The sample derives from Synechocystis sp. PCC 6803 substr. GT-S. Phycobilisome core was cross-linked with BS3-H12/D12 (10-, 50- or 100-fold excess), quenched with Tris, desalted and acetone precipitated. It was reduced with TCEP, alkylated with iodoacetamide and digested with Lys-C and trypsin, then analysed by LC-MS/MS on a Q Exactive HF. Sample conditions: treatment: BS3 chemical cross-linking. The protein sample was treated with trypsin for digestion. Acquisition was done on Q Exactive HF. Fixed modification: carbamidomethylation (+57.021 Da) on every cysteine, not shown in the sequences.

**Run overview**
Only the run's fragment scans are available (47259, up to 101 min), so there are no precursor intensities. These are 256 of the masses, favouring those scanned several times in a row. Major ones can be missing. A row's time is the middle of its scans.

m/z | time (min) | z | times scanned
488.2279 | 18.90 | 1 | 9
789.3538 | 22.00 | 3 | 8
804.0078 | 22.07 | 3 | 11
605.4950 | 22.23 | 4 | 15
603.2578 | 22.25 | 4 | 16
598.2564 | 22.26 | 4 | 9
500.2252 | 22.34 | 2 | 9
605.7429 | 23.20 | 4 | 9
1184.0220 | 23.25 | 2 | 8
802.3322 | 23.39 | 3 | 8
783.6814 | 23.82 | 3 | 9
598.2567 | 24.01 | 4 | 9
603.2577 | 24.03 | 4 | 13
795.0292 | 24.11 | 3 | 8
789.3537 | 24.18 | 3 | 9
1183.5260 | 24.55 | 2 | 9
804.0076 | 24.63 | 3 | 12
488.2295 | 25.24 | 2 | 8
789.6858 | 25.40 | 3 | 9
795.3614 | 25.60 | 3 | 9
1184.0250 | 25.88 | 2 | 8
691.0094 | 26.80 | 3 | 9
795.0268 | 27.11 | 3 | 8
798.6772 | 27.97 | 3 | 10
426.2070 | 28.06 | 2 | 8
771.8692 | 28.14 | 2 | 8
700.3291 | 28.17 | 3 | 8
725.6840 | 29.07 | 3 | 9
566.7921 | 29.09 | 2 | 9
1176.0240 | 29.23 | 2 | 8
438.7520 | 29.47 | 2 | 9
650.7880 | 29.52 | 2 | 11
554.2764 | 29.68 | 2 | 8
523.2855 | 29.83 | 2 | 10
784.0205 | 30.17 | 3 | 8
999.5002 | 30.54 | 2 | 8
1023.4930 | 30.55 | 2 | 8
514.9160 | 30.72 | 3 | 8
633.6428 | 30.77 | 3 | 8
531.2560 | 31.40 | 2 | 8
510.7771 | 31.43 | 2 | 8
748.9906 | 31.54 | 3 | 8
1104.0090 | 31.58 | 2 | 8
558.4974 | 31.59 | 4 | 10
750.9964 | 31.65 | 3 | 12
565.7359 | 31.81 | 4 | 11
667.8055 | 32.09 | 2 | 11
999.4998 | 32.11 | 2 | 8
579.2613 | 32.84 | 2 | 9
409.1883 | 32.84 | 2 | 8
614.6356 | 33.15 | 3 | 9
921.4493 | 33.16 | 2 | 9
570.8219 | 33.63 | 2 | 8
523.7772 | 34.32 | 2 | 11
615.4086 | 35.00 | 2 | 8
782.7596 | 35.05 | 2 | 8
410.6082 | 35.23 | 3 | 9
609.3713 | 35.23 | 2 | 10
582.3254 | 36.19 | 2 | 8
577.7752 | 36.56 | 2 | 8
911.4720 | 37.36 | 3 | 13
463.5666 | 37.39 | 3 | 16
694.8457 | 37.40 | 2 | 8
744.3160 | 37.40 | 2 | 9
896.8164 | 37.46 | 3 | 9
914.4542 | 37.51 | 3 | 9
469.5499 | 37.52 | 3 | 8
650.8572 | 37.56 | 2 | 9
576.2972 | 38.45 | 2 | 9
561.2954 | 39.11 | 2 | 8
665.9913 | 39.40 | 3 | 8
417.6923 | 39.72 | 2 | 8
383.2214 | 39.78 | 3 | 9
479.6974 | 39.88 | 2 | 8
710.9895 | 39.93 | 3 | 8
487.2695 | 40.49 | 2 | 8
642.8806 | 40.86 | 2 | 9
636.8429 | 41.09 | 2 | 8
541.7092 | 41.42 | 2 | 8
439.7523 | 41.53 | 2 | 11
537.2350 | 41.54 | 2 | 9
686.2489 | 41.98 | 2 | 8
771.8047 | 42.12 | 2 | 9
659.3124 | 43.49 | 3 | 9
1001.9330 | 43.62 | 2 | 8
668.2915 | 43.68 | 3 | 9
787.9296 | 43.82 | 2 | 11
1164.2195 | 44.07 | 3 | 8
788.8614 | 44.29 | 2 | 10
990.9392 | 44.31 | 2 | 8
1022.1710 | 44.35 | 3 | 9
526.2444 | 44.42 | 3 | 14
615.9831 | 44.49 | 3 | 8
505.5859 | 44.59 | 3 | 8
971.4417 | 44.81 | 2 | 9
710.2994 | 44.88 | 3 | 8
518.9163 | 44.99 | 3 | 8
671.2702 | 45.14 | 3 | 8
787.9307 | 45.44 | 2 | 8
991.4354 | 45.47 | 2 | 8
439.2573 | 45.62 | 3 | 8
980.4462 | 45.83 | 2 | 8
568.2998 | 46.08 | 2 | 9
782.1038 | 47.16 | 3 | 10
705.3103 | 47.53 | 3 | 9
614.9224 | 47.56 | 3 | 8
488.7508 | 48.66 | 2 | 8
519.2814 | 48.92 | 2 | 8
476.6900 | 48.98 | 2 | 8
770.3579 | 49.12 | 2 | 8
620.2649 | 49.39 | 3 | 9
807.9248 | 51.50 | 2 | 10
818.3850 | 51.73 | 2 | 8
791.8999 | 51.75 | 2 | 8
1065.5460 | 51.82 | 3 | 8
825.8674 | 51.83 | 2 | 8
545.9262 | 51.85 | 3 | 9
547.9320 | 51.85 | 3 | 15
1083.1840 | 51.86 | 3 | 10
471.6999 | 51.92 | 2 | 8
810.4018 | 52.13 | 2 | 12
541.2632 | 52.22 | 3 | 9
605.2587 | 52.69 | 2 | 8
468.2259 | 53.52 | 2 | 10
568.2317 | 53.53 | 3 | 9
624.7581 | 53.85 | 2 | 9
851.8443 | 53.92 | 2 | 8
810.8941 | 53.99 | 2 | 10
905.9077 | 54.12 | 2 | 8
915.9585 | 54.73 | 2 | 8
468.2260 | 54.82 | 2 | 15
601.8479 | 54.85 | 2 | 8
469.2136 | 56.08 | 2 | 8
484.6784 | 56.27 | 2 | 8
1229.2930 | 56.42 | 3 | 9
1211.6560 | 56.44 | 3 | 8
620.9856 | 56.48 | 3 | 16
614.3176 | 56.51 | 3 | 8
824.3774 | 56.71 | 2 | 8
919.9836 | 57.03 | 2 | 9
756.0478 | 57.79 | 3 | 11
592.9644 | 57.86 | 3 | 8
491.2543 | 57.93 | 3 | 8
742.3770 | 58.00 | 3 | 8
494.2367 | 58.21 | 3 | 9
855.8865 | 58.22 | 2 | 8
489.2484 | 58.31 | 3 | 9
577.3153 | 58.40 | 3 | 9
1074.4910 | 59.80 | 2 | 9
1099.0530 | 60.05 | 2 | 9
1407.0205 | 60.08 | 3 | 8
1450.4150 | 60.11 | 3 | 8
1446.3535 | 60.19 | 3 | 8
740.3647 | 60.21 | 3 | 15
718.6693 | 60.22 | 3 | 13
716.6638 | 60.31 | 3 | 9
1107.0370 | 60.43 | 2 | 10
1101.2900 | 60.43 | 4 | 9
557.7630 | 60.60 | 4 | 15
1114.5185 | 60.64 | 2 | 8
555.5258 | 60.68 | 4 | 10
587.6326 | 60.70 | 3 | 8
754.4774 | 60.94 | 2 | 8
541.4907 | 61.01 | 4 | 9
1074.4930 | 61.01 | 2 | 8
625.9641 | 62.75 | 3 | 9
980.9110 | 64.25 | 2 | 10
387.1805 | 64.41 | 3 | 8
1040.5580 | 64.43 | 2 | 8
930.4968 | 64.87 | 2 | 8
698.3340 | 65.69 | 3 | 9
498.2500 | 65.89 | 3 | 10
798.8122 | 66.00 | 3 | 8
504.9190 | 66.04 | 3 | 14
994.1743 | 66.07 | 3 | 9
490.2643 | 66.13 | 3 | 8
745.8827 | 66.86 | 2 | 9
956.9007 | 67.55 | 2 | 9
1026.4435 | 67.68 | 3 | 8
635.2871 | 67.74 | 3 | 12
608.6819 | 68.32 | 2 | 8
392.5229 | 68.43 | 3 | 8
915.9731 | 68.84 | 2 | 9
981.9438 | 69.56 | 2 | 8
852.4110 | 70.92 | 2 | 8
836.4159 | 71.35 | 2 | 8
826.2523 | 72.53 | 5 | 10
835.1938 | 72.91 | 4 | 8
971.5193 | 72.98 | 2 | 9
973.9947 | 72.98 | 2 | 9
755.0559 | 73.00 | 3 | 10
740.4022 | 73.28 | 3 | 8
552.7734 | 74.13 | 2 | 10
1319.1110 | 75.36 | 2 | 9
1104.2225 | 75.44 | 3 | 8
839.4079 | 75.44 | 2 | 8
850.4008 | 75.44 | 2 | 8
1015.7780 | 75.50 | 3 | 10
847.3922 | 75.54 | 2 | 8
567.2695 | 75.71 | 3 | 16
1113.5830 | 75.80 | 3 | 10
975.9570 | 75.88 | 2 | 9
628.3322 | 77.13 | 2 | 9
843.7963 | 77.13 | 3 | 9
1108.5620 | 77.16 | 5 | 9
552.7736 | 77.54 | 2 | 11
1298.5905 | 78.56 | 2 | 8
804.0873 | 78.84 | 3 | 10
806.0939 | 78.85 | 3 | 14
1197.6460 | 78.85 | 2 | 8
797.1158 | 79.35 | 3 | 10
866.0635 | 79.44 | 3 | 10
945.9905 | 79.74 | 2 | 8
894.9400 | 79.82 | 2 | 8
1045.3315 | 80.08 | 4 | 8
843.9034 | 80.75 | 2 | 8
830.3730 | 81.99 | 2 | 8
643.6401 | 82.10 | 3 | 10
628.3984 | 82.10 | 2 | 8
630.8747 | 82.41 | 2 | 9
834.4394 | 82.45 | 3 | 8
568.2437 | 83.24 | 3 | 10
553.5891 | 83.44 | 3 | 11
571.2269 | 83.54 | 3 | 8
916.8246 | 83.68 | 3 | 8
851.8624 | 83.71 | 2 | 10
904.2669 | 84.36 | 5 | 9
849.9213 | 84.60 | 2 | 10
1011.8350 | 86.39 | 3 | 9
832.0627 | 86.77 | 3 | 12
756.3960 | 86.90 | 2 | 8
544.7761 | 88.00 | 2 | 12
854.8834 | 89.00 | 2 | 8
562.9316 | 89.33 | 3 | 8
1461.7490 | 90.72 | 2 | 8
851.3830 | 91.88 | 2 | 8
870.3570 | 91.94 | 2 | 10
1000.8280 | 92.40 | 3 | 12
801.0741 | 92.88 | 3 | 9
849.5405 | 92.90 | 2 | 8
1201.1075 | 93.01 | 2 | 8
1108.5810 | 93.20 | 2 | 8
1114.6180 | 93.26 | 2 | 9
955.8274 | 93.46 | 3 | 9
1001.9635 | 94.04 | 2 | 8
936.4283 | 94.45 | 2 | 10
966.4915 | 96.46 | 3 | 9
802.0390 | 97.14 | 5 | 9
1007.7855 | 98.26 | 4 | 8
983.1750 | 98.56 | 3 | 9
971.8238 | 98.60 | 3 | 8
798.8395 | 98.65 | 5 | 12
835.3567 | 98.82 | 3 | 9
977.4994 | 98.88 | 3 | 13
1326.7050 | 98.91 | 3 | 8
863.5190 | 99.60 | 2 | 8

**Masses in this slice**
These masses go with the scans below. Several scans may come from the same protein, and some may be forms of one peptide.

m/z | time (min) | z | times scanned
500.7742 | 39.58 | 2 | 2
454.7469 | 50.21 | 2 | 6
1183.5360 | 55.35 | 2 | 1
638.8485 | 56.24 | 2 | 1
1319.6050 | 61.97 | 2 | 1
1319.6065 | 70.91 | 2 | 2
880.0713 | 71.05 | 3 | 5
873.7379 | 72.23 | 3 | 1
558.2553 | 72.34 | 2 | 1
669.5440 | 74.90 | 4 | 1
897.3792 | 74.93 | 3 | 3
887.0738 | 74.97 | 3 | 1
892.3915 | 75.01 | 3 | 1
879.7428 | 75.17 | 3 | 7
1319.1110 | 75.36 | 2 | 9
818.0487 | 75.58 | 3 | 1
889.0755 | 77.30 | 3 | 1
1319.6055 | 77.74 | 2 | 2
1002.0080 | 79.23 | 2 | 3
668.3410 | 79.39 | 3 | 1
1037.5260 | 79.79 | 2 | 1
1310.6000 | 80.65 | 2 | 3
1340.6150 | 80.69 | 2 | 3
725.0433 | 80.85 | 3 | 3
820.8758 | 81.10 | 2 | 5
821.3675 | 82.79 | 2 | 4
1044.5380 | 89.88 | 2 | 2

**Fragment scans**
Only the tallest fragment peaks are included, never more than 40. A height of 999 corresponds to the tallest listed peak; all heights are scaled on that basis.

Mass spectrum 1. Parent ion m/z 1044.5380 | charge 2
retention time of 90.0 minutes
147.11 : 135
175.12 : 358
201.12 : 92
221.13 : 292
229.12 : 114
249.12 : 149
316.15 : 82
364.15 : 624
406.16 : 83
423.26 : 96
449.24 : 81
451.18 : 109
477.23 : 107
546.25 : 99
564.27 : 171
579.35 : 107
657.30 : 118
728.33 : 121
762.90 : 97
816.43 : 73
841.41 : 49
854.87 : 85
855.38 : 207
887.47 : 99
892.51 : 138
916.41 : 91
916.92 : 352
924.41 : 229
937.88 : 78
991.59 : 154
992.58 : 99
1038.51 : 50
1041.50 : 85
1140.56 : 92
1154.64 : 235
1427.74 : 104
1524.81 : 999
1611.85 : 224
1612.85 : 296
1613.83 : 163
Labelled peaks:
1524.81,y12
364.15,b3
1612.85,y13 isotope
221.13,a2
1154.64,y9
1611.85,y13
564.27,b5
991.59,y8
249.12,b2
892.51,y7
147.11,y1
229.12,int DL
579.35,y4
477.23,b4
1427.74,y11
546.25,b5-H2O
762.90,y12^2+
423.26,y3
201.12,int LS
916.41,b8-H2O
316.15,int DLS
449.24,a4
Interpretation: TFDLSPSWYVEALK(fo)YIK, probability 0.90

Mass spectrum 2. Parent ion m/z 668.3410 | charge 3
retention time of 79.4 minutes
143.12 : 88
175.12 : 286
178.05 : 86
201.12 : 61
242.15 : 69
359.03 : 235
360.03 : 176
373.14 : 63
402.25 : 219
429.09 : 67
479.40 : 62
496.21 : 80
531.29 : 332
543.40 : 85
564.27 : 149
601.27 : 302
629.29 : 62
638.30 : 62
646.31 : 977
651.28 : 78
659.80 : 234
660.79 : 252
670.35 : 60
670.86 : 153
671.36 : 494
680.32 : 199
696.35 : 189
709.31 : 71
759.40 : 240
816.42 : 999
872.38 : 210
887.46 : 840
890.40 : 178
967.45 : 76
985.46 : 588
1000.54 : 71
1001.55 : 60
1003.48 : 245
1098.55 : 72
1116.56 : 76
Labelled peaks:
816.42,y7
646.31,y5
887.46,y8
985.46,b10-H2O
531.29,y4
175.12,y1
1003.48,b10
759.40,y6
402.25,y3
872.38,b9-H2O
890.40,b9
1116.56,b11
1098.55,b11-H2O
709.31,b8-H2O
1000.54,y9
242.15,int IAG
629.29,y5-NH3
Interpretation: GGTGPLDEYLIAGIDEINR, probability 0.99

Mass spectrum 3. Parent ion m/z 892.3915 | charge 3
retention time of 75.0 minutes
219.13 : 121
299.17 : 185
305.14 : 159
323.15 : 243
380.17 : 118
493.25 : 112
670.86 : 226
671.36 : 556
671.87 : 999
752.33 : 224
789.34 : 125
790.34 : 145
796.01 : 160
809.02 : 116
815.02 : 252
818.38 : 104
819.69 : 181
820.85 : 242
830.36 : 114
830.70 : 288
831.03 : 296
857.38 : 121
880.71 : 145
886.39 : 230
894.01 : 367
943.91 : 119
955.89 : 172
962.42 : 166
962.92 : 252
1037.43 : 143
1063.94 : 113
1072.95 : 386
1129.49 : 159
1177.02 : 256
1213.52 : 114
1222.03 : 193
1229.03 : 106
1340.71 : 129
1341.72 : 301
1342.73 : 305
Labelled peaks: -
Interpretation: no reliable match

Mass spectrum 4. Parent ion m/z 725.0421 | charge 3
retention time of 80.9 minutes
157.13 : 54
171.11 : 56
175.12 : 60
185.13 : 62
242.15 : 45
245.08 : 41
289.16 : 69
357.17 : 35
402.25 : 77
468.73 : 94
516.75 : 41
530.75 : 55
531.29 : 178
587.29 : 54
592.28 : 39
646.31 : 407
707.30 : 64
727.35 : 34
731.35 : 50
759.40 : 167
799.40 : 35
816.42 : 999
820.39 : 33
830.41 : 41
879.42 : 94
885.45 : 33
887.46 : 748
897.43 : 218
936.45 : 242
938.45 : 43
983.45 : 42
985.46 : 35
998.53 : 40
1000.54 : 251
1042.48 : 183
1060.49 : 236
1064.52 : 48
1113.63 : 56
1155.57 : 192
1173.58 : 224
Relative to scan 2, this peptide measures about 170.10 Da heavier. The peaks in common include scan 2's y1, y3, y4, y5, y6, y7, y8 and y9. Shifted by that mass: scan 2's b9 to 1060.49 (b11 here), b10 to 1173.58 (b12 here).
Labelled peaks:
816.42,y7
887.46,y8
646.31,y5
1000.54,y9
1060.49,b11
1173.58,b12
897.43,b10
1155.57,b12-H2O
1042.48,b11-H2O
531.29,y4
759.40,y6
879.42,b10-H2O
402.25,y3
289.16,y2
185.13,int IA
175.12,y1
171.11,b2
1113.63,y10
157.13,int IA-CO
242.15,int IAG
245.08,int DE
799.40,y7-NH3
885.45,y16-H2O^2+
Interpretation: VAGGTGPLDEYLIAGIDEINR, probability 0.99

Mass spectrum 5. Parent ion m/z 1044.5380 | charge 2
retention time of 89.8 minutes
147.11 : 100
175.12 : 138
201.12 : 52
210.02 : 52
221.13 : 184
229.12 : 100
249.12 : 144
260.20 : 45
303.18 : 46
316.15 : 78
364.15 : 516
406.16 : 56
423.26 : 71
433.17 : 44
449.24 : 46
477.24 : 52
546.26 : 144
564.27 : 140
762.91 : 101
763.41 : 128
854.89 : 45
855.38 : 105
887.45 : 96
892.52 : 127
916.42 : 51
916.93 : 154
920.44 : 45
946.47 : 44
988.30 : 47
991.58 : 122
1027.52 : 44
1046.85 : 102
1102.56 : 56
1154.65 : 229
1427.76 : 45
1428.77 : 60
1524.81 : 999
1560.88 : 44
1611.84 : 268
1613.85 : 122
Same precursor as scan 1 and at about the same time. Recurring here: that scan's y3, y7, y8, y9, y11, y12, y12^2+ and y13.
Labelled peaks:
1524.81,y12
364.15,b3
1611.84,y13
1154.65,y9
221.13,a2
249.12,b2
546.26,b5-H2O
564.27,b5
763.41,y12^2+ isotope
892.52,y7
991.58,y8
762.91,y12^2+
147.11,y1
229.12,int DL
316.15,int DLS
423.26,y3
1428.77,y11 isotope
477.24,b4
201.12,int LS
916.42,b8-H2O
449.24,a4
1427.76,y11
260.20,y2
Interpretation: TFDLSPSWYVEALK(fo)YIK, probability 0.85

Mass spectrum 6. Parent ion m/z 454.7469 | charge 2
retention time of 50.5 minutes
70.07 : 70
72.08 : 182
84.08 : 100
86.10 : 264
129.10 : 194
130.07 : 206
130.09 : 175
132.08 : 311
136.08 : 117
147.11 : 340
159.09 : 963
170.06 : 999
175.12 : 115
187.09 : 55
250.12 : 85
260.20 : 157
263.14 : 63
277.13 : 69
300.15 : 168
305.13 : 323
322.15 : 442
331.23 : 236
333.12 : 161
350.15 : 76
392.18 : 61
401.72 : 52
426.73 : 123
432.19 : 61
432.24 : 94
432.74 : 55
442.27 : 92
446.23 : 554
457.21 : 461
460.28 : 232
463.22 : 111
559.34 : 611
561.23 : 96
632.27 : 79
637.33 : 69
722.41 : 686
Labelled peaks:
159.09,Imm-W
722.41,y6
559.34,y5
446.23,p-NH3^2+
322.15,a2
147.11,y1
86.10,Imm-L/I
331.23,y3
460.28,y4
129.10,y1-H2O
72.08,Imm-V
130.09,y1-NH3
300.15,int VEA
260.20,y2
136.08,Imm-Y
463.22,int YVEA
84.08,Imm-K-NH3
442.27,y4-H2O
350.15,b2
263.14,int YV
392.18,int YVE
Interpretation: WYVEALK, probability 0.99

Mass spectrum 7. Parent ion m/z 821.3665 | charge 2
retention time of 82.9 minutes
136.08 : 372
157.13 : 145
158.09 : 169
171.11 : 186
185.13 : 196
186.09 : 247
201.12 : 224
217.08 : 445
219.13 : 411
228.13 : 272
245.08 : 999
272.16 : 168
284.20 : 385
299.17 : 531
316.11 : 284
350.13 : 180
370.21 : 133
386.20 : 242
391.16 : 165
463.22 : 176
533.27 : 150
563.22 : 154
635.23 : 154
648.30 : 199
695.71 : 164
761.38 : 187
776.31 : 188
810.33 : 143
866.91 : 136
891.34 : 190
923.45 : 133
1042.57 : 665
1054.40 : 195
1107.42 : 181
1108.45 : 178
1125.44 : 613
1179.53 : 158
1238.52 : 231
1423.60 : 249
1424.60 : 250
Labelled peaks:
245.08,b2
1125.44,b10
299.17,int AIN
217.08,a2
219.13,y2
136.08,Imm-Y
316.11,b3
228.13,int IN
1424.60,b13 isotope
1423.60,b13
186.09,int NA
386.20,y4-H2O
1238.52,b11
201.12,y2-H2O
185.13,int AI
1054.40,b9
891.34,b8
776.31,b7
1107.42,b10-H2O
350.13,int DYA
463.22,int LDYA
158.09,int NA-CO
272.16,y3-H2O
157.13,int AI-CO
370.21,int AINA
Interpretation: DEAN(-nh3)SYLDYAINALS, probability 0.35

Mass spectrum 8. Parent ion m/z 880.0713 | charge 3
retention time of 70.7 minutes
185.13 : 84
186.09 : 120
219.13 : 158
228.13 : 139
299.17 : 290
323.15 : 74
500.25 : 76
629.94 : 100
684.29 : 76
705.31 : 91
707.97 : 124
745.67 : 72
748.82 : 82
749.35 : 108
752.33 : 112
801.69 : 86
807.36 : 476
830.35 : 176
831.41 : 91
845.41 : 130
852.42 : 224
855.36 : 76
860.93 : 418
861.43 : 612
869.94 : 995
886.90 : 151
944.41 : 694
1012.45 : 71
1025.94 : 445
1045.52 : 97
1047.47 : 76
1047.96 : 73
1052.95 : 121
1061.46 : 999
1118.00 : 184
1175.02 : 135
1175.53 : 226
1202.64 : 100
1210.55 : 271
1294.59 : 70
Labelled peaks:
1061.46,b20^2+
944.41,b18^2+
1025.94,b19^2+
299.17,int AIN
1210.55,b23^2+
1175.53,b22^2+ isotope
1118.00,b21^2+
830.35,b16^2+
219.13,y2
886.90,b17^2+
228.13,int IN
1175.02,b22^2+
1052.95,b20-NH3^2+
186.09,b2
752.33,b8
705.31,b14^2+
185.13,int AI
748.82,b15^2+
323.15,b3
Interpretation: ANHGLSGDARDEAN(deam)SYLDYAINALS, probability 0.90

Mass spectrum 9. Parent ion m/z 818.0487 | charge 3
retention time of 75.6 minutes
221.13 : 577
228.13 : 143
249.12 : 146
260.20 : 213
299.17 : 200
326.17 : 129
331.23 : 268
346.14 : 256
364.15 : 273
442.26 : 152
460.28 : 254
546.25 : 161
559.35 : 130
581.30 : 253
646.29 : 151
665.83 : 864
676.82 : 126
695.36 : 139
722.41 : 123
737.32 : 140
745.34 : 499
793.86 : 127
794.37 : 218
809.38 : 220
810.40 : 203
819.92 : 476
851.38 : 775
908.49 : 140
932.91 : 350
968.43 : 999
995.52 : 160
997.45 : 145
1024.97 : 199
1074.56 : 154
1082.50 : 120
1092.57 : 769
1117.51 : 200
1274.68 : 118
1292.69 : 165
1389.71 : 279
Against scan 8, this peptide measures about 186.07 Da lighter. Shifted by that mass, divided by the ion's charge: that scan's b16^2+ to 737.32 (b14^2+ here), b17^2+ to 793.86 (b15^2+ here), b18^2+ to 851.38 (b16^2+ here), b19^2+ to 932.91 (b17^2+ here), b20^2+ to 968.43 (b18^2+ here).
Labelled peaks:
968.43,b18^2+
851.38,b16^2+
932.91,b17^2+
794.37,b15^2+ isotope
1117.51,b21^2+
299.17,int AIN
1024.97,b19^2+
737.32,b14^2+
793.86,b15^2+
Interpretation: HGLSGDARDEANSYLDYAINALS, probability 0.90

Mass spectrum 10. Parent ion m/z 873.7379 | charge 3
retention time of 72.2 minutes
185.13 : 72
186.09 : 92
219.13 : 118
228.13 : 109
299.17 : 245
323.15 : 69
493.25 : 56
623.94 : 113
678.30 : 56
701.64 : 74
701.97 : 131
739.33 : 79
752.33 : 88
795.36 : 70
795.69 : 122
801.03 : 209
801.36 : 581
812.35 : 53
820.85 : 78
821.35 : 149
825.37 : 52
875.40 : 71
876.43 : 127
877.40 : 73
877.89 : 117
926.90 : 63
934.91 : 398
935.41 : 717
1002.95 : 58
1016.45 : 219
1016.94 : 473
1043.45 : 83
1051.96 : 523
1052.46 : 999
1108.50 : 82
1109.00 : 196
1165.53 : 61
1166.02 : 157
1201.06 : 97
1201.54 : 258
Labelled peaks:
1052.46,b20^2+ isotope
935.41,b18^2+ isotope
1051.96,b20^2+
1016.94,b19^2+ isotope
934.91,b18^2+
299.17,int AIN
1016.45,b19^2+
1109.00,b21^2+ isotope
1166.02,b22^2+ isotope
821.35,b16^2+ isotope
219.13,y2
1201.06,b23^2+
186.09,b2
752.33,b8
1043.45,b20-NH3^2+
1108.50,b21^2+
739.33,b15^2+
820.85,b16^2+
877.40,b17^2+
323.15,b3
1165.53,b22^2+
493.25,b5
812.35,b16-NH3^2+
Interpretation: ANHGLSGDARD(-h2o)EANSYLDYAINALS, probability 0.50 or ANHGLSGDARDEANS(-h2o)YLDYAINALS, probability 0.20 or ANHGLSGDARDE(-h2o)ANSYLDYAINALS, probability 0.10 or ANHGLSGD(-h2o)ARDEANSYLDYAINALS, probability 0.05

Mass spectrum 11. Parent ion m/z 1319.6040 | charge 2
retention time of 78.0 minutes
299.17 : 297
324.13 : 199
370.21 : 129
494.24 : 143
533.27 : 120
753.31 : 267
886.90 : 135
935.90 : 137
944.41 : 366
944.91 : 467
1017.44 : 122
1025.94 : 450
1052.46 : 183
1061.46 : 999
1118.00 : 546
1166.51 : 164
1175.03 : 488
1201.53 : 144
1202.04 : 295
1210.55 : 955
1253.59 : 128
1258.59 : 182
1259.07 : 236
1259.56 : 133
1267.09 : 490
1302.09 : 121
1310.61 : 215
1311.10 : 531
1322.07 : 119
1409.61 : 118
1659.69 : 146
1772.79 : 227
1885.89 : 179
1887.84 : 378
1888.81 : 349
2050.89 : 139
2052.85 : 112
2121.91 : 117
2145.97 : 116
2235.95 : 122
Same neutral mass as scan 8, in a different charge state, but 7 min later. A modification may sit on another residue here, which would move the fragments between the two sites. The peaks in common include that scan's b17^2+, b18^2+, b19^2+, b20^2+, b21^2+, b22^2+ and b23^2+.
Labelled peaks:
1061.46,b20^2+
1210.55,b23^2+
1118.00,b21^2+
1311.10,p-NH3^2+
1267.09,b24^2+
1175.03,b22^2+
944.91,b18^2+ isotope
1025.94,b19^2+
1887.84,b18
944.41,b18^2+
299.17,int AIN
1202.04,b23-NH3^2+
753.31,b8
1772.79,b17
1310.61,p-H2O^2+
324.13,b3
1052.46,b20-H2O^2+
1258.59,b24-NH3^2+
1885.89,y17
1166.51,b22-NH3^2+
1659.69,b16
1201.53,b23-H2O^2+
494.24,b5
2050.89,b19
935.90,b18-NH3^2+
886.90,b17^2+
370.21,int AINA
1017.44,b19-NH3^2+
1409.61,b14
2121.91,b20
Interpretation: AN(deam)HGLSGDARDEANSYLDYAINALS, probability 0.95

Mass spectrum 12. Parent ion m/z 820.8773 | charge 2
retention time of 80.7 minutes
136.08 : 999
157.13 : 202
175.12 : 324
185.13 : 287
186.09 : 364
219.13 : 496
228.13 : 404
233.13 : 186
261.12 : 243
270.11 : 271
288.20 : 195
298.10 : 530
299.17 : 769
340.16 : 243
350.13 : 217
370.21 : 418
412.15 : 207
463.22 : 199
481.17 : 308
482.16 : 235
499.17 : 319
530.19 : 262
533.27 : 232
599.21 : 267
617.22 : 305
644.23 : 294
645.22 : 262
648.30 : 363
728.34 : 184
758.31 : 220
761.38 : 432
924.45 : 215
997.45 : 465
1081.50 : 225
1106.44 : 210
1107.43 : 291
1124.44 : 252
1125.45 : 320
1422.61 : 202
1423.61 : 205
Labelled peaks:
136.08,Imm-Y
299.17,int AIN
298.10,b3
219.13,y2
370.21,int AINA
228.13,int IN
186.09,int AN
1125.45,b10 isotope
499.17,b5
481.17,b5-H2O
644.23,b6-H2O
1107.43,b10-NH3
185.13,int AI
270.11,a3
645.22,b6-NH3
1124.44,b10
482.16,b5-NH3
758.31,b7-NH3
350.13,int DYA
1106.44,b10-H2O
412.15,b4
1423.61,b13 isotope
157.13,int AI-CO
1422.61,b13
463.22,int LDYA
Interpretation: D(-h2o)EANSYLDYAINALS, probability 0.30 or DE(-h2o)ANSYLDYAINALS, probability 0.05

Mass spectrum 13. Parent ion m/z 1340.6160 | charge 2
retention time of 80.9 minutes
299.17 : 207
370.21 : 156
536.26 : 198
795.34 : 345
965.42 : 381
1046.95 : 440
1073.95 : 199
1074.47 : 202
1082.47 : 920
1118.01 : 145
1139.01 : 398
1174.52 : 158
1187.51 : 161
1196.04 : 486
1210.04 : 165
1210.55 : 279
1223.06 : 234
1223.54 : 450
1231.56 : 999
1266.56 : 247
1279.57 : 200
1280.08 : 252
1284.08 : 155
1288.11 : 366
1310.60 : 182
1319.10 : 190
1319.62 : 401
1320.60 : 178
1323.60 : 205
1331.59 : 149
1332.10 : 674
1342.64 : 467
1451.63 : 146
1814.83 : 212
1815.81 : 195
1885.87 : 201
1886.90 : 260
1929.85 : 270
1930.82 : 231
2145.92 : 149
Labelled peaks: -
Interpretation: unassigned

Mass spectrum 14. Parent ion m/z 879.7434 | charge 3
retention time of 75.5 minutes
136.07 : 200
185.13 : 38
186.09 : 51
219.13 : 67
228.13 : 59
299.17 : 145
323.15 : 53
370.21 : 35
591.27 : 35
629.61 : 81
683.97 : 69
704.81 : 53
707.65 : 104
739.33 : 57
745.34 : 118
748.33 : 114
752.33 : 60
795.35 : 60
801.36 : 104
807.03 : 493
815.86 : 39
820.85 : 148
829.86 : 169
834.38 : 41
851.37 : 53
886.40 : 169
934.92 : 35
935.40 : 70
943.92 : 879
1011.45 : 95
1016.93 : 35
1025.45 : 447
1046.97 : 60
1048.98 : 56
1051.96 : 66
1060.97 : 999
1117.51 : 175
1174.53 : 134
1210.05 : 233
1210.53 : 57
Against scan 8, this peptide measures about 0.98 Da lighter. The peaks in common include that scan's b2, b3, b8 and y2. Shifted by that mass, divided by the ion's charge: that scan's b14^2+ to 704.81, b15^2+ to 748.33, b16^2+ to 829.86, b17^2+ to 886.40, b18^2+ to 943.92.
Labelled peaks:
1060.97,b20^2+
943.92,b18^2+
1025.45,b19^2+
1210.05,b23^2+
136.07,Imm-Y
1117.51,b21^2+
829.86,b16^2+
886.40,b17^2+
820.85,b16-H2O^2+
299.17,int AIN
1174.53,b22^2+
748.33,b15^2+
935.40,b18-NH3^2+
219.13,y2
1051.96,b20-H2O^2+
752.33,b8
228.13,int IN
739.33,b15-H2O^2+
704.81,b14^2+
323.15,b3
186.09,b2
185.13,int AI
370.21,int AINA
1016.93,b19-NH3^2+
934.92,b18-H2O^2+
Interpretation: ANHGLSGDARDEANSYLDYAINALS, probability 0.99

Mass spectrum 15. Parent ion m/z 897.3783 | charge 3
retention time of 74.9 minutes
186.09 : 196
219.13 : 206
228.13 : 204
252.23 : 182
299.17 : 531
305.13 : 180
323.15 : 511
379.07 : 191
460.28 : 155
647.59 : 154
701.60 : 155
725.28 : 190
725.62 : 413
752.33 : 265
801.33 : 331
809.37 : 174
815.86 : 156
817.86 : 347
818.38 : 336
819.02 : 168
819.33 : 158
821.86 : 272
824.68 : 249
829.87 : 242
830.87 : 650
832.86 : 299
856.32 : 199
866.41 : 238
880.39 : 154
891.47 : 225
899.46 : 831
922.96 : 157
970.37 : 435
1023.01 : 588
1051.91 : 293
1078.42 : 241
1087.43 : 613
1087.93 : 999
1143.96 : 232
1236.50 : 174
Labelled peaks:
1087.93,b20^2+ isotope
1087.43,b20^2+
299.17,int AIN
323.15,b3
970.37,b18^2+
1051.91,b19^2+
752.33,b8
829.87,b16^2+
1078.42,b20-H2O^2+
1143.96,b21^2+
219.13,y2
186.09,b2
305.13,b3-H2O
1236.50,b23^2+
Interpretation: ANHGLSGDARDEANSYLDYAINALS, carrying an iron(III) ion in place of three protons (+52.911 Da) at an undetermined site, probability 0.40

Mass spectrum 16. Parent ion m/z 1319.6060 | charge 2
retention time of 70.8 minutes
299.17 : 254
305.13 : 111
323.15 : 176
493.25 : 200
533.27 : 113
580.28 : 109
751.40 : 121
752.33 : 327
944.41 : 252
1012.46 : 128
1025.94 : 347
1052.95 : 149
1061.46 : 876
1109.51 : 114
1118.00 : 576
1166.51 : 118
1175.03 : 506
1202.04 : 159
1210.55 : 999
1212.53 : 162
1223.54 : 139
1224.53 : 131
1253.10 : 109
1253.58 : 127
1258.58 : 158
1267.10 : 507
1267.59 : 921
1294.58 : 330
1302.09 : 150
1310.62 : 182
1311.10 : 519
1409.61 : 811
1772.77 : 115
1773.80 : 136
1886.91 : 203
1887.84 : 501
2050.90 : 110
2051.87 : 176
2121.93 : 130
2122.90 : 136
The same precursor as scan 11, but 7 min earlier. A modification may sit on another residue here, which would move the fragments between the two sites. Shared peaks include scan 11's b19, b19^2+, b20, b20^2+, b21^2+, b22^2+, b23^2+ and b24^2+.
Labelled peaks:
1210.55,b23^2+
1061.46,b20^2+
1409.61,b14
1118.00,b21^2+
1311.10,p-NH3^2+
1267.10,b24^2+
1175.03,b22^2+
1887.84,b18
1025.94,b19^2+
1294.58,b13
752.33,b8
299.17,int AIN
944.41,b18^2+
1886.91,y17
493.25,b5
1310.62,p-H2O^2+
323.15,b3
1202.04,b23-NH3^2+
1258.58,b24-NH3^2+
1052.95,b20-NH3^2+
1223.54,b12
2121.93,b20
751.40,y7
1166.51,b22-NH3^2+
1772.77,b17
1109.51,b21-NH3^2+
305.13,b3-H2O
2050.90,b19
580.28,b6
Interpretation: ANHGLSGDARDEAN(deam)SYLDYAINALS, probability 0.99

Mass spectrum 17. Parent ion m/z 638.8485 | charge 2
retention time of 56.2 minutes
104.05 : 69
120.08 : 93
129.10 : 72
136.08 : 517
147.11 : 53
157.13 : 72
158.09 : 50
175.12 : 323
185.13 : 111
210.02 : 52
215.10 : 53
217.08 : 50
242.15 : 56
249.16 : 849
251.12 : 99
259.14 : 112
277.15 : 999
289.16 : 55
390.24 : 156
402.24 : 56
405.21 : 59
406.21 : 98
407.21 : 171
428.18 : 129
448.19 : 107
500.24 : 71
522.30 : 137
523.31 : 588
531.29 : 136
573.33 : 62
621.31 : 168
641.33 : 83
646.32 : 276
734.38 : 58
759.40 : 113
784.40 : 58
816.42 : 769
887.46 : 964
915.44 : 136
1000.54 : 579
Compared with scan 2, this peptide measures about 726.32 Da lighter. The peaks in common include scan 2's y1, y3, y4, y5, y6, y7, y8 and y9. Shifted by that mass: that scan's b10 to 277.15 (b2 here), b11 to 390.24 (b3 here).
Labelled peaks:
277.15,b2
887.46,y8
249.16,a2
816.42,y7
1000.54,y9
136.08,Imm-Y
175.12,y1
646.32,y5
390.24,b3
531.29,y4
759.40,y6
185.13,int IA
157.13,int IA-CO
402.24,y3
242.15,int IAG
289.16,y2
158.09,y1-NH3
Interpretation: YLIAGIDEINR, probability 0.99

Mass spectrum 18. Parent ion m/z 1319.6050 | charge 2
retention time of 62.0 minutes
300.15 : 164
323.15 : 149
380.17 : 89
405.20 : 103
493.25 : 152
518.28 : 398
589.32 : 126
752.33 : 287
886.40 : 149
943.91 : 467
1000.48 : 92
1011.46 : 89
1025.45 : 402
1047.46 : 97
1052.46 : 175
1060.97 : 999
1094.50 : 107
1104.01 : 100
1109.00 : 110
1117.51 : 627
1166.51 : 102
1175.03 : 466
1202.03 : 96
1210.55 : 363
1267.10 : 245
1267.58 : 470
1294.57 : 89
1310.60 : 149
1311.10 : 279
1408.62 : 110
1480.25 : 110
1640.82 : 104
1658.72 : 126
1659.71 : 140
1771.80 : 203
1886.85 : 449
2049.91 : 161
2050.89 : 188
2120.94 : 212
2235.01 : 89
Same precursor as scan 11, but 16 min earlier. A modification may sit on another residue here, which would move the fragments between the two sites. The peaks in common include that scan's b22^2+, b23^2+ and b24^2+.
Labelled peaks:
1060.97,b20^2+
1117.51,b21^2+
943.91,b18^2+
1175.03,b22^2+
1886.85,b18
1025.45,b19^2+
518.28,y5
1210.55,b23^2+
752.33,b8
1311.10,p-NH3^2+
1267.10,b24^2+
2120.94,b20
1771.80,b17
1052.46,b20-NH3^2+
300.15,int AIN(deam)
2049.91,b19
493.25,b5
323.15,b3
1310.60,p-H2O^2+
886.40,b17^2+
1659.71,b16 isotope
589.32,y6
1658.72,b16
1109.00,b21-NH3^2+
1408.62,b14
1094.50,b11
405.20,y4
1166.51,b22-NH3^2+
1202.03,b23-NH3^2+
1294.57,b13
380.17,b4
Interpretation: ANHGLSGDARDEANSYLDYAIN(deam)ALS, probability 0.99

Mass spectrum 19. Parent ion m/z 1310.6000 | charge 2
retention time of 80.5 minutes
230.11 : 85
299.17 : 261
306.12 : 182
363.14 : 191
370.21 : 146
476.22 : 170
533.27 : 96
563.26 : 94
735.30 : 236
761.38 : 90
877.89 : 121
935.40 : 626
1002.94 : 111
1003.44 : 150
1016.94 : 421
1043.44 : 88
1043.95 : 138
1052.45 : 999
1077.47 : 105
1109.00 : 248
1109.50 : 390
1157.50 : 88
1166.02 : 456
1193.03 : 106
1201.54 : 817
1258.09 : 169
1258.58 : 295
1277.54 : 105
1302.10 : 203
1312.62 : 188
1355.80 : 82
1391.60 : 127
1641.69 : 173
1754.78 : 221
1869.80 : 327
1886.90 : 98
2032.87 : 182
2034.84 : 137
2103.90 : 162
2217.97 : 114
Compared with scan 14, the neutral mass is about 17.02 Da lighter. Shifted by that mass, divided by the ion's charge: that scan's b3 to 306.12, b8 to 735.30, b17^2+ to 877.89, b18^2+ to 935.40, b19^2+ to 1016.94.
Labelled peaks:
1052.45,b20^2+
1201.54,b23^2+
935.40,b18^2+
1166.02,b22^2+
1016.94,b19^2+
1109.50,b21^2+ isotope
1869.80,b18
299.17,int AIN
1109.00,b21^2+
735.30,b8
1754.78,b17
1302.10,p-NH3^2+
363.14,b4
2032.87,b19
306.12,b3
1641.69,b16
476.22,b5
2103.90,b20
370.21,int AINA
1043.95,b20-NH3^2+
1391.60,b14
877.89,b17^2+
1193.03,b23-NH3^2+
1277.54,b13
1077.47,b11
563.26,b6
1043.44,b20-H2O^2+
1157.50,b22-NH3^2+
Interpretation: AN(-nh3)HGLSGDARDEANSYLDYAINALS, probability 0.70

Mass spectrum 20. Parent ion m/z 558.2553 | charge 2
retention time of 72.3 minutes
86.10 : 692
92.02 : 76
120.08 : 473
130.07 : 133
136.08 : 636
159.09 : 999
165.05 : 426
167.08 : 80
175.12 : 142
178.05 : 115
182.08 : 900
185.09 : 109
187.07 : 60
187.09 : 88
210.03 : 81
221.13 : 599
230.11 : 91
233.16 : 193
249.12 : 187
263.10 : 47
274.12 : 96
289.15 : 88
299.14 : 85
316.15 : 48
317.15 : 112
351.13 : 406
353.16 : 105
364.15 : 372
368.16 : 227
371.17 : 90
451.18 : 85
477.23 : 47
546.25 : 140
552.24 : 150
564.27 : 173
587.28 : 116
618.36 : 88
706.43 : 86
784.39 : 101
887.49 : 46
Against scan 1, the neutral mass is about 972.57 Da lighter. Recurring here: that scan's b2, b3, b4 and b5. Moved by the same mass: scan 1's y9 to 182.08 (y1 here), y12 to 552.24 (y4 here).
Labelled peaks:
159.09,Imm-W
182.08,y1
86.10,Imm-L/I
136.08,Imm-Y
221.13,a2
120.08,Imm-F
364.15,b3
368.16,y2
249.12,b2
564.27,b5
552.24,y4
546.25,b5-H2O
185.09,int SP
353.16,int PSW-H2O
274.12,int SW
371.17,int PSW
167.08,int SP-H2O
316.15,int DLS
477.23,b4
263.10,int FD
Interpretation: TFDLSPSWY, probability 0.99

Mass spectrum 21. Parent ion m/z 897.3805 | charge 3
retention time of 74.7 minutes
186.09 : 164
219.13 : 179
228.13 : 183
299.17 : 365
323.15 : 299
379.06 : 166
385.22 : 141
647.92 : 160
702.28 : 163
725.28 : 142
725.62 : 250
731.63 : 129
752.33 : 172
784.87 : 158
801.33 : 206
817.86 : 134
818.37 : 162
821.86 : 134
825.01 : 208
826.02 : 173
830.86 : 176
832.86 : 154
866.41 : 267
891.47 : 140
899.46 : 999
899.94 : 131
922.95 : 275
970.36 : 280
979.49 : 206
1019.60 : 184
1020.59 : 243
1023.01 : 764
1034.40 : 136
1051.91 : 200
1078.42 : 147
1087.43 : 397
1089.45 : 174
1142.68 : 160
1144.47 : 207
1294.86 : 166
Labelled peaks:
1087.43,b20^2+
299.17,int AIN
323.15,b3
970.36,b18^2+
979.49,y9
1051.91,b19^2+
219.13,y2
752.33,b8
186.09,b2
1078.42,b20-H2O^2+
Interpretation: ANHGLSGDARDEANSYLDYAINALS plus an iron(III) ion in place of three protons (+52.911 Da), site not determined, probability 0.40

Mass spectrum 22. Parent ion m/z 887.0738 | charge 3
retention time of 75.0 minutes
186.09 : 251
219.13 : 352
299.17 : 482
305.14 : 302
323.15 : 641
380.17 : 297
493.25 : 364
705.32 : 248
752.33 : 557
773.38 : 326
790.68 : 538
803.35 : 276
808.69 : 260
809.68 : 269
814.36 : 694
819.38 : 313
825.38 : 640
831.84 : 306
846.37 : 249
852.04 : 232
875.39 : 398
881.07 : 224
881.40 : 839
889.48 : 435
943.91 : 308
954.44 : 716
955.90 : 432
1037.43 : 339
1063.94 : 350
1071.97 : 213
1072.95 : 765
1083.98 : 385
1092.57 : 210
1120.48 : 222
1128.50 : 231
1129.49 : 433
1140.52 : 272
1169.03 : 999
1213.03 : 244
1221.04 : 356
Labelled peaks: -
Interpretation: none found

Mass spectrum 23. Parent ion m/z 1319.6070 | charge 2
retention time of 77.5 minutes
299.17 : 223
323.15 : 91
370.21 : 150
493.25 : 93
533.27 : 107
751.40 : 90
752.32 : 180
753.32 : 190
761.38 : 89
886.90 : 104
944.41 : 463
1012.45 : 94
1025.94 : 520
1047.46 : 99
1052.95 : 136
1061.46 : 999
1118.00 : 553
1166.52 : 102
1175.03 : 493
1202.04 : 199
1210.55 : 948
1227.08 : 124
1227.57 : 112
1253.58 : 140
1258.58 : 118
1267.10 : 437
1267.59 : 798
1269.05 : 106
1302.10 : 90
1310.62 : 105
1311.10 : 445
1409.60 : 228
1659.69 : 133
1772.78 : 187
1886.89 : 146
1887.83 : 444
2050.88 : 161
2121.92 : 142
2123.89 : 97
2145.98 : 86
The same precursor as scan 16, but 7 min later. Shared peaks include scan 16's b20, b20^2+, b21^2+, b22^2+, b23^2+, b24^2+, y7 and y17.
Labelled peaks:
1061.46,b20^2+
1210.55,b23^2+
1118.00,b21^2+
1025.94,b19^2+
1175.03,b22^2+
944.41,b18^2+
1311.10,p-NH3^2+
1887.83,b18
1267.10,b24^2+
1409.60,b14
299.17,int AIN
1202.04,b23-NH3^2+
1772.78,b17
752.32,b8
2050.88,b19
370.21,int AINA
1886.89,y17
2121.92,b20
1052.95,b20-NH3^2+
1659.69,b16
1227.08,y23^2+
1258.58,b24-NH3^2+
1310.62,p-H2O^2+
886.90,b17^2+
1166.52,b22-NH3^2+
493.25,b5
323.15,b3
751.40,y7
2145.98,y20
Interpretation: ANHGLSGDARDEAN(deam)SYLDYAINALS, probability 0.90

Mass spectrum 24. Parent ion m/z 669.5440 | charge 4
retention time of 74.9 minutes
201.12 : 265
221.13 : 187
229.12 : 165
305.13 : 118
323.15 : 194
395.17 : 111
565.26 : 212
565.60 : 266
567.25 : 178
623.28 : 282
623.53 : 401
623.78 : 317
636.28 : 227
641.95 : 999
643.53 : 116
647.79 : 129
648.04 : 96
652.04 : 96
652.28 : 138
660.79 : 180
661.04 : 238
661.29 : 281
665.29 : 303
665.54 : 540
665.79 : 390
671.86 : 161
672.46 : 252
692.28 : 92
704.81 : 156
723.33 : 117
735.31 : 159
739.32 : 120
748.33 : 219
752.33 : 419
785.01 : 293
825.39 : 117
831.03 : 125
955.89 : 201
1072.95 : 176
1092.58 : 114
Labelled peaks:
665.54,p-NH3^4+ isotope
752.33,b8
623.53,y23^4+ isotope
665.79,p-NH3^4+ 2nd isotope
623.78,y23^4+ 2nd isotope
665.29,p-NH3^4+
623.28,y23^4+
201.12,y2-H2O
748.33,b15^2+
323.15,b3
735.31,b8-NH3
704.81,b14^2+
647.79,b13^2+
739.32,b15-H2O^2+
305.13,b3-H2O
Interpretation: ANHGLSGDARDEANSYLDYAINALS + a calcium ion in place of two protons (+37.947 Da) (site open), probability 0.40

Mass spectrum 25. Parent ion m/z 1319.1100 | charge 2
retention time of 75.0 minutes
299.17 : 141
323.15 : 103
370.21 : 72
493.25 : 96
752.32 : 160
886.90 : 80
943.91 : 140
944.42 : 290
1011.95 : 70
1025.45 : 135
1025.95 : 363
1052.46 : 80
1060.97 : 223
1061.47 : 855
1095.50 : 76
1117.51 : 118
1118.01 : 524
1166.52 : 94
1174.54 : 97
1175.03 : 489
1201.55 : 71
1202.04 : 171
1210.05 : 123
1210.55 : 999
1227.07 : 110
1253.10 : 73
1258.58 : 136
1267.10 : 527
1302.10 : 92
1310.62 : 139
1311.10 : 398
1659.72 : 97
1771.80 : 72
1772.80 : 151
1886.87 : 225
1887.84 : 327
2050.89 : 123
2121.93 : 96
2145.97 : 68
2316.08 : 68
Same neutral mass as scan 14, at another charge and at about the same time. Shared peaks include scan 14's b3, b8, b18^2+, b19^2+, b20^2+, b21^2+, b22^2+ and b23^2+.
Labelled peaks:
944.42,b18^2+ isotope
1060.97,b20^2+
752.32,b8
1772.80,b17 isotope
943.91,b18^2+
1025.45,b19^2+
1210.05,b23^2+
1117.51,b21^2+
323.15,b3
1174.54,b22^2+
493.25,b5
1052.46,b20-NH3^2+
1771.80,b17
1201.55,b23-NH3^2+
Interpretation: ANHGLSGDARDEANSYLDYAINALS, probability 0.90

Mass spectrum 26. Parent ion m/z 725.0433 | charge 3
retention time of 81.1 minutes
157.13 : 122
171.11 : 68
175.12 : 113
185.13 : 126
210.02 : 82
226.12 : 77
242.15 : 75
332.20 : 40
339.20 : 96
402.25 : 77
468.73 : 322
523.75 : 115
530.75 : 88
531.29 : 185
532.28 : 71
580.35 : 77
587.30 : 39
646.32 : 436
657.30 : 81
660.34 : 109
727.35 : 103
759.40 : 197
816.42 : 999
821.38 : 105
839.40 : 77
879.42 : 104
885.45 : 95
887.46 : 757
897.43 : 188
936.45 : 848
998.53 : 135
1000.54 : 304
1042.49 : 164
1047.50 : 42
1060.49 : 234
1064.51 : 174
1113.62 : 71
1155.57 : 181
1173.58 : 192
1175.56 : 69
The same precursor as scan 4 and at about the same time. Shared peaks include that scan's y1, y3, y5, y6, y7, y8, y9 and y10.
Labelled peaks:
816.42,y7
887.46,y8
646.32,y5
1000.54,y9
1060.49,b11
759.40,y6
1173.58,b12
897.43,b10
1155.57,b12-H2O
1042.49,b11-H2O
185.13,int IA
157.13,int IA-CO
175.12,y1
879.42,b10-H2O
885.45,y16-H2O^2+
402.25,y3
242.15,int IAG
1113.62,y10
171.11,b2
Interpretation: VAGGTGPLDEYLIAGIDEINR, probability 0.99

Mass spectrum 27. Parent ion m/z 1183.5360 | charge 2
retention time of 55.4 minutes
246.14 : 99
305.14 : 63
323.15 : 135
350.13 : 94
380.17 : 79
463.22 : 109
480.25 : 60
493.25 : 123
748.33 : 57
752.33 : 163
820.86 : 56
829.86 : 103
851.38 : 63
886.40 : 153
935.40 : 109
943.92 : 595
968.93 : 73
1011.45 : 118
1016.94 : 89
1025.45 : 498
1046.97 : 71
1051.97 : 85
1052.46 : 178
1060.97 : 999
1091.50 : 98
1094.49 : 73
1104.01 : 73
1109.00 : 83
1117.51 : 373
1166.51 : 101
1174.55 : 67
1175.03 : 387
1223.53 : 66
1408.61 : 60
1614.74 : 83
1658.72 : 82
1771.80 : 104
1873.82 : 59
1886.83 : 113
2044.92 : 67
Against scan 25, this peptide measures about 271.15 Da lighter. Shared peaks include that scan's b3, b5, b8, b17, b18^2+, b19^2+, b20^2+ and b21^2+.
Labelled peaks:
1060.97,b20^2+
943.92,b18^2+
1025.45,b19^2+
1175.03,p-NH3^2+
1117.51,b21^2+
1052.46,b20-NH3^2+
752.33,b8
886.40,b17^2+
323.15,b3
493.25,b5
1886.83,b18
463.22,y4-NH3
935.40,b18-NH3^2+
1771.80,b17
829.86,b16^2+
246.14,y2
350.13,int DYA
1016.94,b19-NH3^2+
1051.97,b20-H2O^2+
1109.00,b21-NH3^2+
1614.74,y14
1658.72,b16
380.17,b4
1094.49,b11
1223.53,b12
305.14,b3-H2O
1408.61,b14
480.25,y4
1873.82,y17
748.33,b15^2+
820.86,b16-H2O^2+
Interpretation: ANHGLSGDARDEANSYLDYAIN, probability 0.99

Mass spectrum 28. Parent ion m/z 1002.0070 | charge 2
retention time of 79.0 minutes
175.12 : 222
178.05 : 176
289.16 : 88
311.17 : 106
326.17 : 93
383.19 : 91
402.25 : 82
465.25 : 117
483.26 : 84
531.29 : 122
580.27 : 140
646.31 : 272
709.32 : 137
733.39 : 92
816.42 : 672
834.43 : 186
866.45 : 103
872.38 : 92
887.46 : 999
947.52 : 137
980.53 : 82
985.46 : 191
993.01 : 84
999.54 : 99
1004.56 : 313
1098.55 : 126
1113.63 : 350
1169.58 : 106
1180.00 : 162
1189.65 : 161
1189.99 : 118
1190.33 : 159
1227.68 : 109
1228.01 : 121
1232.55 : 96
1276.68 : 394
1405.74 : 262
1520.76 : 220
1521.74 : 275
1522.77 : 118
Same neutral mass as scan 2, at another charge and at about the same time. The peaks in common include scan 2's y1, y3, y4, y5, y7 and y8.
Labelled peaks:
887.46,y8
816.42,y7
1276.68,y11
1113.63,y10
646.31,y5
1405.74,y12
175.12,y1
1520.76,y13
985.46,b10-H2O
580.27,b7-H2O
709.32,b8-H2O
1098.55,b11-H2O
531.29,y4
465.25,b6-H2O
1169.58,b12-H2O
326.17,int PLD
872.38,b9-H2O
383.19,int GPLD
289.16,y2
483.26,b6
993.01,p-H2O^2+
402.25,y3
Interpretation: GGTGPLDEYLIAGIDEINR, probability 0.99

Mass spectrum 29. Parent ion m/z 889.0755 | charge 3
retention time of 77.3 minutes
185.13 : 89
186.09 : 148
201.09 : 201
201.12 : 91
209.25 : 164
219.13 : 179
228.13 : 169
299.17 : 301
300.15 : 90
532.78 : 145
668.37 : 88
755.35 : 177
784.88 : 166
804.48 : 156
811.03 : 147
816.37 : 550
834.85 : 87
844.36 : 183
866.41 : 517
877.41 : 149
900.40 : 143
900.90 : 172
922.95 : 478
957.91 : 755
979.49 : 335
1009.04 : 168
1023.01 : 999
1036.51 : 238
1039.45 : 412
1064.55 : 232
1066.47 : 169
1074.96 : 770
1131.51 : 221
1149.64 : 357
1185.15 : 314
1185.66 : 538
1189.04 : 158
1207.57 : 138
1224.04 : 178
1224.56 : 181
Labelled peaks:
1074.96,b20^2+
957.91,b18^2+
1039.45,b19^2+
299.17,int AIN
1131.51,b21^2+
219.13,y2
1224.04,b23^2+
900.90,b17^2+ isotope
186.09,b2
900.40,b17^2+
201.12,y2-H2O
834.85,b16-H2O^2+
Interpretation: ANHGLSGDARDEANS(fo)YLDYAINALS, probability 0.15 or ANHGLS(fo)GDARDEANSYLDYAINALS, probability 0.15

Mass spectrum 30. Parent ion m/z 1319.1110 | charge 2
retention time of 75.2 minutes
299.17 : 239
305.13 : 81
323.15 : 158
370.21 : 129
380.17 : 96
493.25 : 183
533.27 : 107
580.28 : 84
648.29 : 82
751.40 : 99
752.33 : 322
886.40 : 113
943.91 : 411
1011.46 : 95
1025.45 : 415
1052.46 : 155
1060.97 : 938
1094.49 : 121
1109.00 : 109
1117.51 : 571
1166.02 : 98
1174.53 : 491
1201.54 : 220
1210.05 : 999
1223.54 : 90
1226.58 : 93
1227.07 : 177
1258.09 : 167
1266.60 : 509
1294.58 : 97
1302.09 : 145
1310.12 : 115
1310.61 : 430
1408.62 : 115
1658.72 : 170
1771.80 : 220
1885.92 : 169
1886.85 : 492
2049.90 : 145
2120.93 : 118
The same neutral mass as scan 14, at another charge and at about the same time. Recurring here: that scan's b8, b17^2+, b18^2+, b19^2+, b20^2+, b21^2+, b22^2+ and b23^2+.
Labelled peaks:
1210.05,b23^2+
1060.97,b20^2+
1117.51,b21^2+
1266.60,b24^2+
1886.85,b18
1174.53,b22^2+
1310.61,p-NH3^2+
1025.45,b19^2+
943.91,b18^2+
752.33,b8
299.17,int AIN
1771.80,b17
1201.54,b23-NH3^2+
493.25,b5
1227.07,y23^2+ isotope
1658.72,b16
1258.09,b24-NH3^2+
323.15,b3
1052.46,b20-NH3^2+
2049.90,b19
370.21,int AINA
1094.49,b11
2120.93,b20
1408.62,b14
1310.12,p-H2O^2+
886.40,b17^2+
1109.00,b21-NH3^2+
751.40,y7
1166.02,b22-NH3^2+
1294.58,b13
380.17,b4
1226.58,y23^2+
1223.54,b12
580.28,b6
305.13,b3-H2O
Interpretation: ANHGLSGDARDEANSYLDYAINALS, probability 0.99

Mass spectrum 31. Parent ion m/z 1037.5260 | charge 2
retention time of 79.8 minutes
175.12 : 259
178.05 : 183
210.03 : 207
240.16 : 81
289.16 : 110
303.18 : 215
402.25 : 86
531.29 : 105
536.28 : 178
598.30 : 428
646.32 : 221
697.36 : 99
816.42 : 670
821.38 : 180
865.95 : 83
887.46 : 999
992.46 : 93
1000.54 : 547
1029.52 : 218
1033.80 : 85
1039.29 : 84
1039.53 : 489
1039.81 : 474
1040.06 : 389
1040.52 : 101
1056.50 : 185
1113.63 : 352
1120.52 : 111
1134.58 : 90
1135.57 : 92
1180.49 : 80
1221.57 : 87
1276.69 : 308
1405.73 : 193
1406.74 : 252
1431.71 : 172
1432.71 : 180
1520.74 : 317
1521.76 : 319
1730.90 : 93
Against scan 2, this peptide measures about 71.04 Da heavier. Shared peaks include that scan's y1, y3, y4, y5, y7, y8 and y9.
Labelled peaks:
887.46,y8
816.42,y7
1000.54,y9
1113.63,y10
1276.69,y11
175.12,y1
1406.74,y12 isotope
646.32,y5
1405.73,y12
1056.50,b11-H2O
536.28,b7-H2O
289.16,y2
531.29,y4
1730.90,y15
402.25,y3
865.95,y15^2+
Interpretation: AGGTGPLDEYLIAGIDEINR, probability 0.99

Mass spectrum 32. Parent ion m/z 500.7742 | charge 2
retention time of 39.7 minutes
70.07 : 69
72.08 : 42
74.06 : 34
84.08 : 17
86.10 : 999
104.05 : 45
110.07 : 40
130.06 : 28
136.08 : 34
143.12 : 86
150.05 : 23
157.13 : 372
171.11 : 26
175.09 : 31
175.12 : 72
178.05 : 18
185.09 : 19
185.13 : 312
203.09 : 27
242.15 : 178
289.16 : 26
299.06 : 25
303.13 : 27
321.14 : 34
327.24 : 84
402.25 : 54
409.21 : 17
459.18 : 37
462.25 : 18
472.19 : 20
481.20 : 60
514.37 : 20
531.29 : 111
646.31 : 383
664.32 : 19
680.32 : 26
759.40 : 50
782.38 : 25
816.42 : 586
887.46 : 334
Against scan 17, this peptide measures about 276.15 Da lighter. The peaks in common include scan 17's y1, y2, y3, y4, y5, y6, y7 and y8.
Labelled peaks:
86.10,Imm-L/I
816.42,y7
646.31,y5
157.13,a2
887.46,y8
185.13,b2
242.15,b3
531.29,y4
143.12,int GI-CO
175.12,y1
402.25,y3
759.40,y6
171.11,int GI
289.16,y2
Interpretation: IAGIDEINR, probability 0.99

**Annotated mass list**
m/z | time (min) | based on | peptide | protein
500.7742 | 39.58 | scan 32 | IAGIDEINR | cpcA
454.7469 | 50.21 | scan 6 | WYVEALK | cpcA
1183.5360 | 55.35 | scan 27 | ANHGLSGDARDEANSYLDYAIN | cpcA
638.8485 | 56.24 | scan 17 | YLIAGIDEINR | cpcA
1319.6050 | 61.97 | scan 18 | ANHGLSGDARDEANSYLDYAIN(deam)ALS | cpcA
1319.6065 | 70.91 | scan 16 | ANHGLSGDARDEAN(deam)SYLDYAINALS | cpcA
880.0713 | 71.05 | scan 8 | ANHGLSGDARDEAN(deam)SYLDYAINALS | cpcA
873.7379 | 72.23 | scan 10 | ANHGLSGDARD(-h2o)EANSYLDYAINALS (site uncertain) | cpcA
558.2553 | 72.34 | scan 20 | TFDLSPSWY | cpcA
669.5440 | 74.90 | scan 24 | ANHGLSGDARDEANSYLDYAINALS plus a calcium ion in place of two protons (+37.947 Da), site not determined (only a guess) | cpcA, if the peptide is right
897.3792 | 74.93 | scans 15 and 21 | ANHGLSGDARDEANSYLDYAINALS plus an iron(III) ion in place of three protons (+52.911 Da), site not determined (only a guess) | cpcA, if the peptide is right
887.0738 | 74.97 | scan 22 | no label | -
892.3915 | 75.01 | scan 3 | no label | -
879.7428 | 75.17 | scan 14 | ANHGLSGDARDEANSYLDYAINALS | cpcA
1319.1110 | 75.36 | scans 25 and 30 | ANHGLSGDARDEANSYLDYAINALS | cpcA
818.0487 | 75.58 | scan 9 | HGLSGDARDEANSYLDYAINALS | cpcA
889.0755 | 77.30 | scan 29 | ANHGLSGDARDEANS(fo)YLDYAINALS (only a guess) | cpcA, if the peptide is right
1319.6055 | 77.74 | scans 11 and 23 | AN(deam)HGLSGDARDEANSYLDYAINALS | cpcA
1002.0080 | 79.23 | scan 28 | GGTGPLDEYLIAGIDEINR | cpcA
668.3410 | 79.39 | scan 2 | GGTGPLDEYLIAGIDEINR | cpcA
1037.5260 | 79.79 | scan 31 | AGGTGPLDEYLIAGIDEINR | cpcA
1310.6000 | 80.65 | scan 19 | AN(-nh3)HGLSGDARDEANSYLDYAINALS (uncertain) | cpcA, if the peptide is right
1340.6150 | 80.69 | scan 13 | no label | -
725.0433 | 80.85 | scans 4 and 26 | VAGGTGPLDEYLIAGIDEINR | cpcA
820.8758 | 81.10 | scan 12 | D(-h2o)EANSYLDYAINALS (only a guess) | cpcA, if the peptide is right
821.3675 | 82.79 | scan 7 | DEAN(-nh3)SYLDYAINALS (only a guess) | cpcA, if the peptide is right
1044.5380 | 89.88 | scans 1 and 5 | TFDLSPSWYVEALK(fo)YIK | cpcA

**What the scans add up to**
- Scans 1, 2, 4, 5, 6, 8, 9, 10, 11, 14, 16, 17, 18, 20, 23, 25, 26, 27, 28, 30, 31 and 32: 11 peptides of C-phycocyanin alpha subunit (cpcA, Q54715). These scans cover residues 100-162 of its 162 residues. Scans 7, 12, 15, 19, 21, 24 and 29 may belong here too.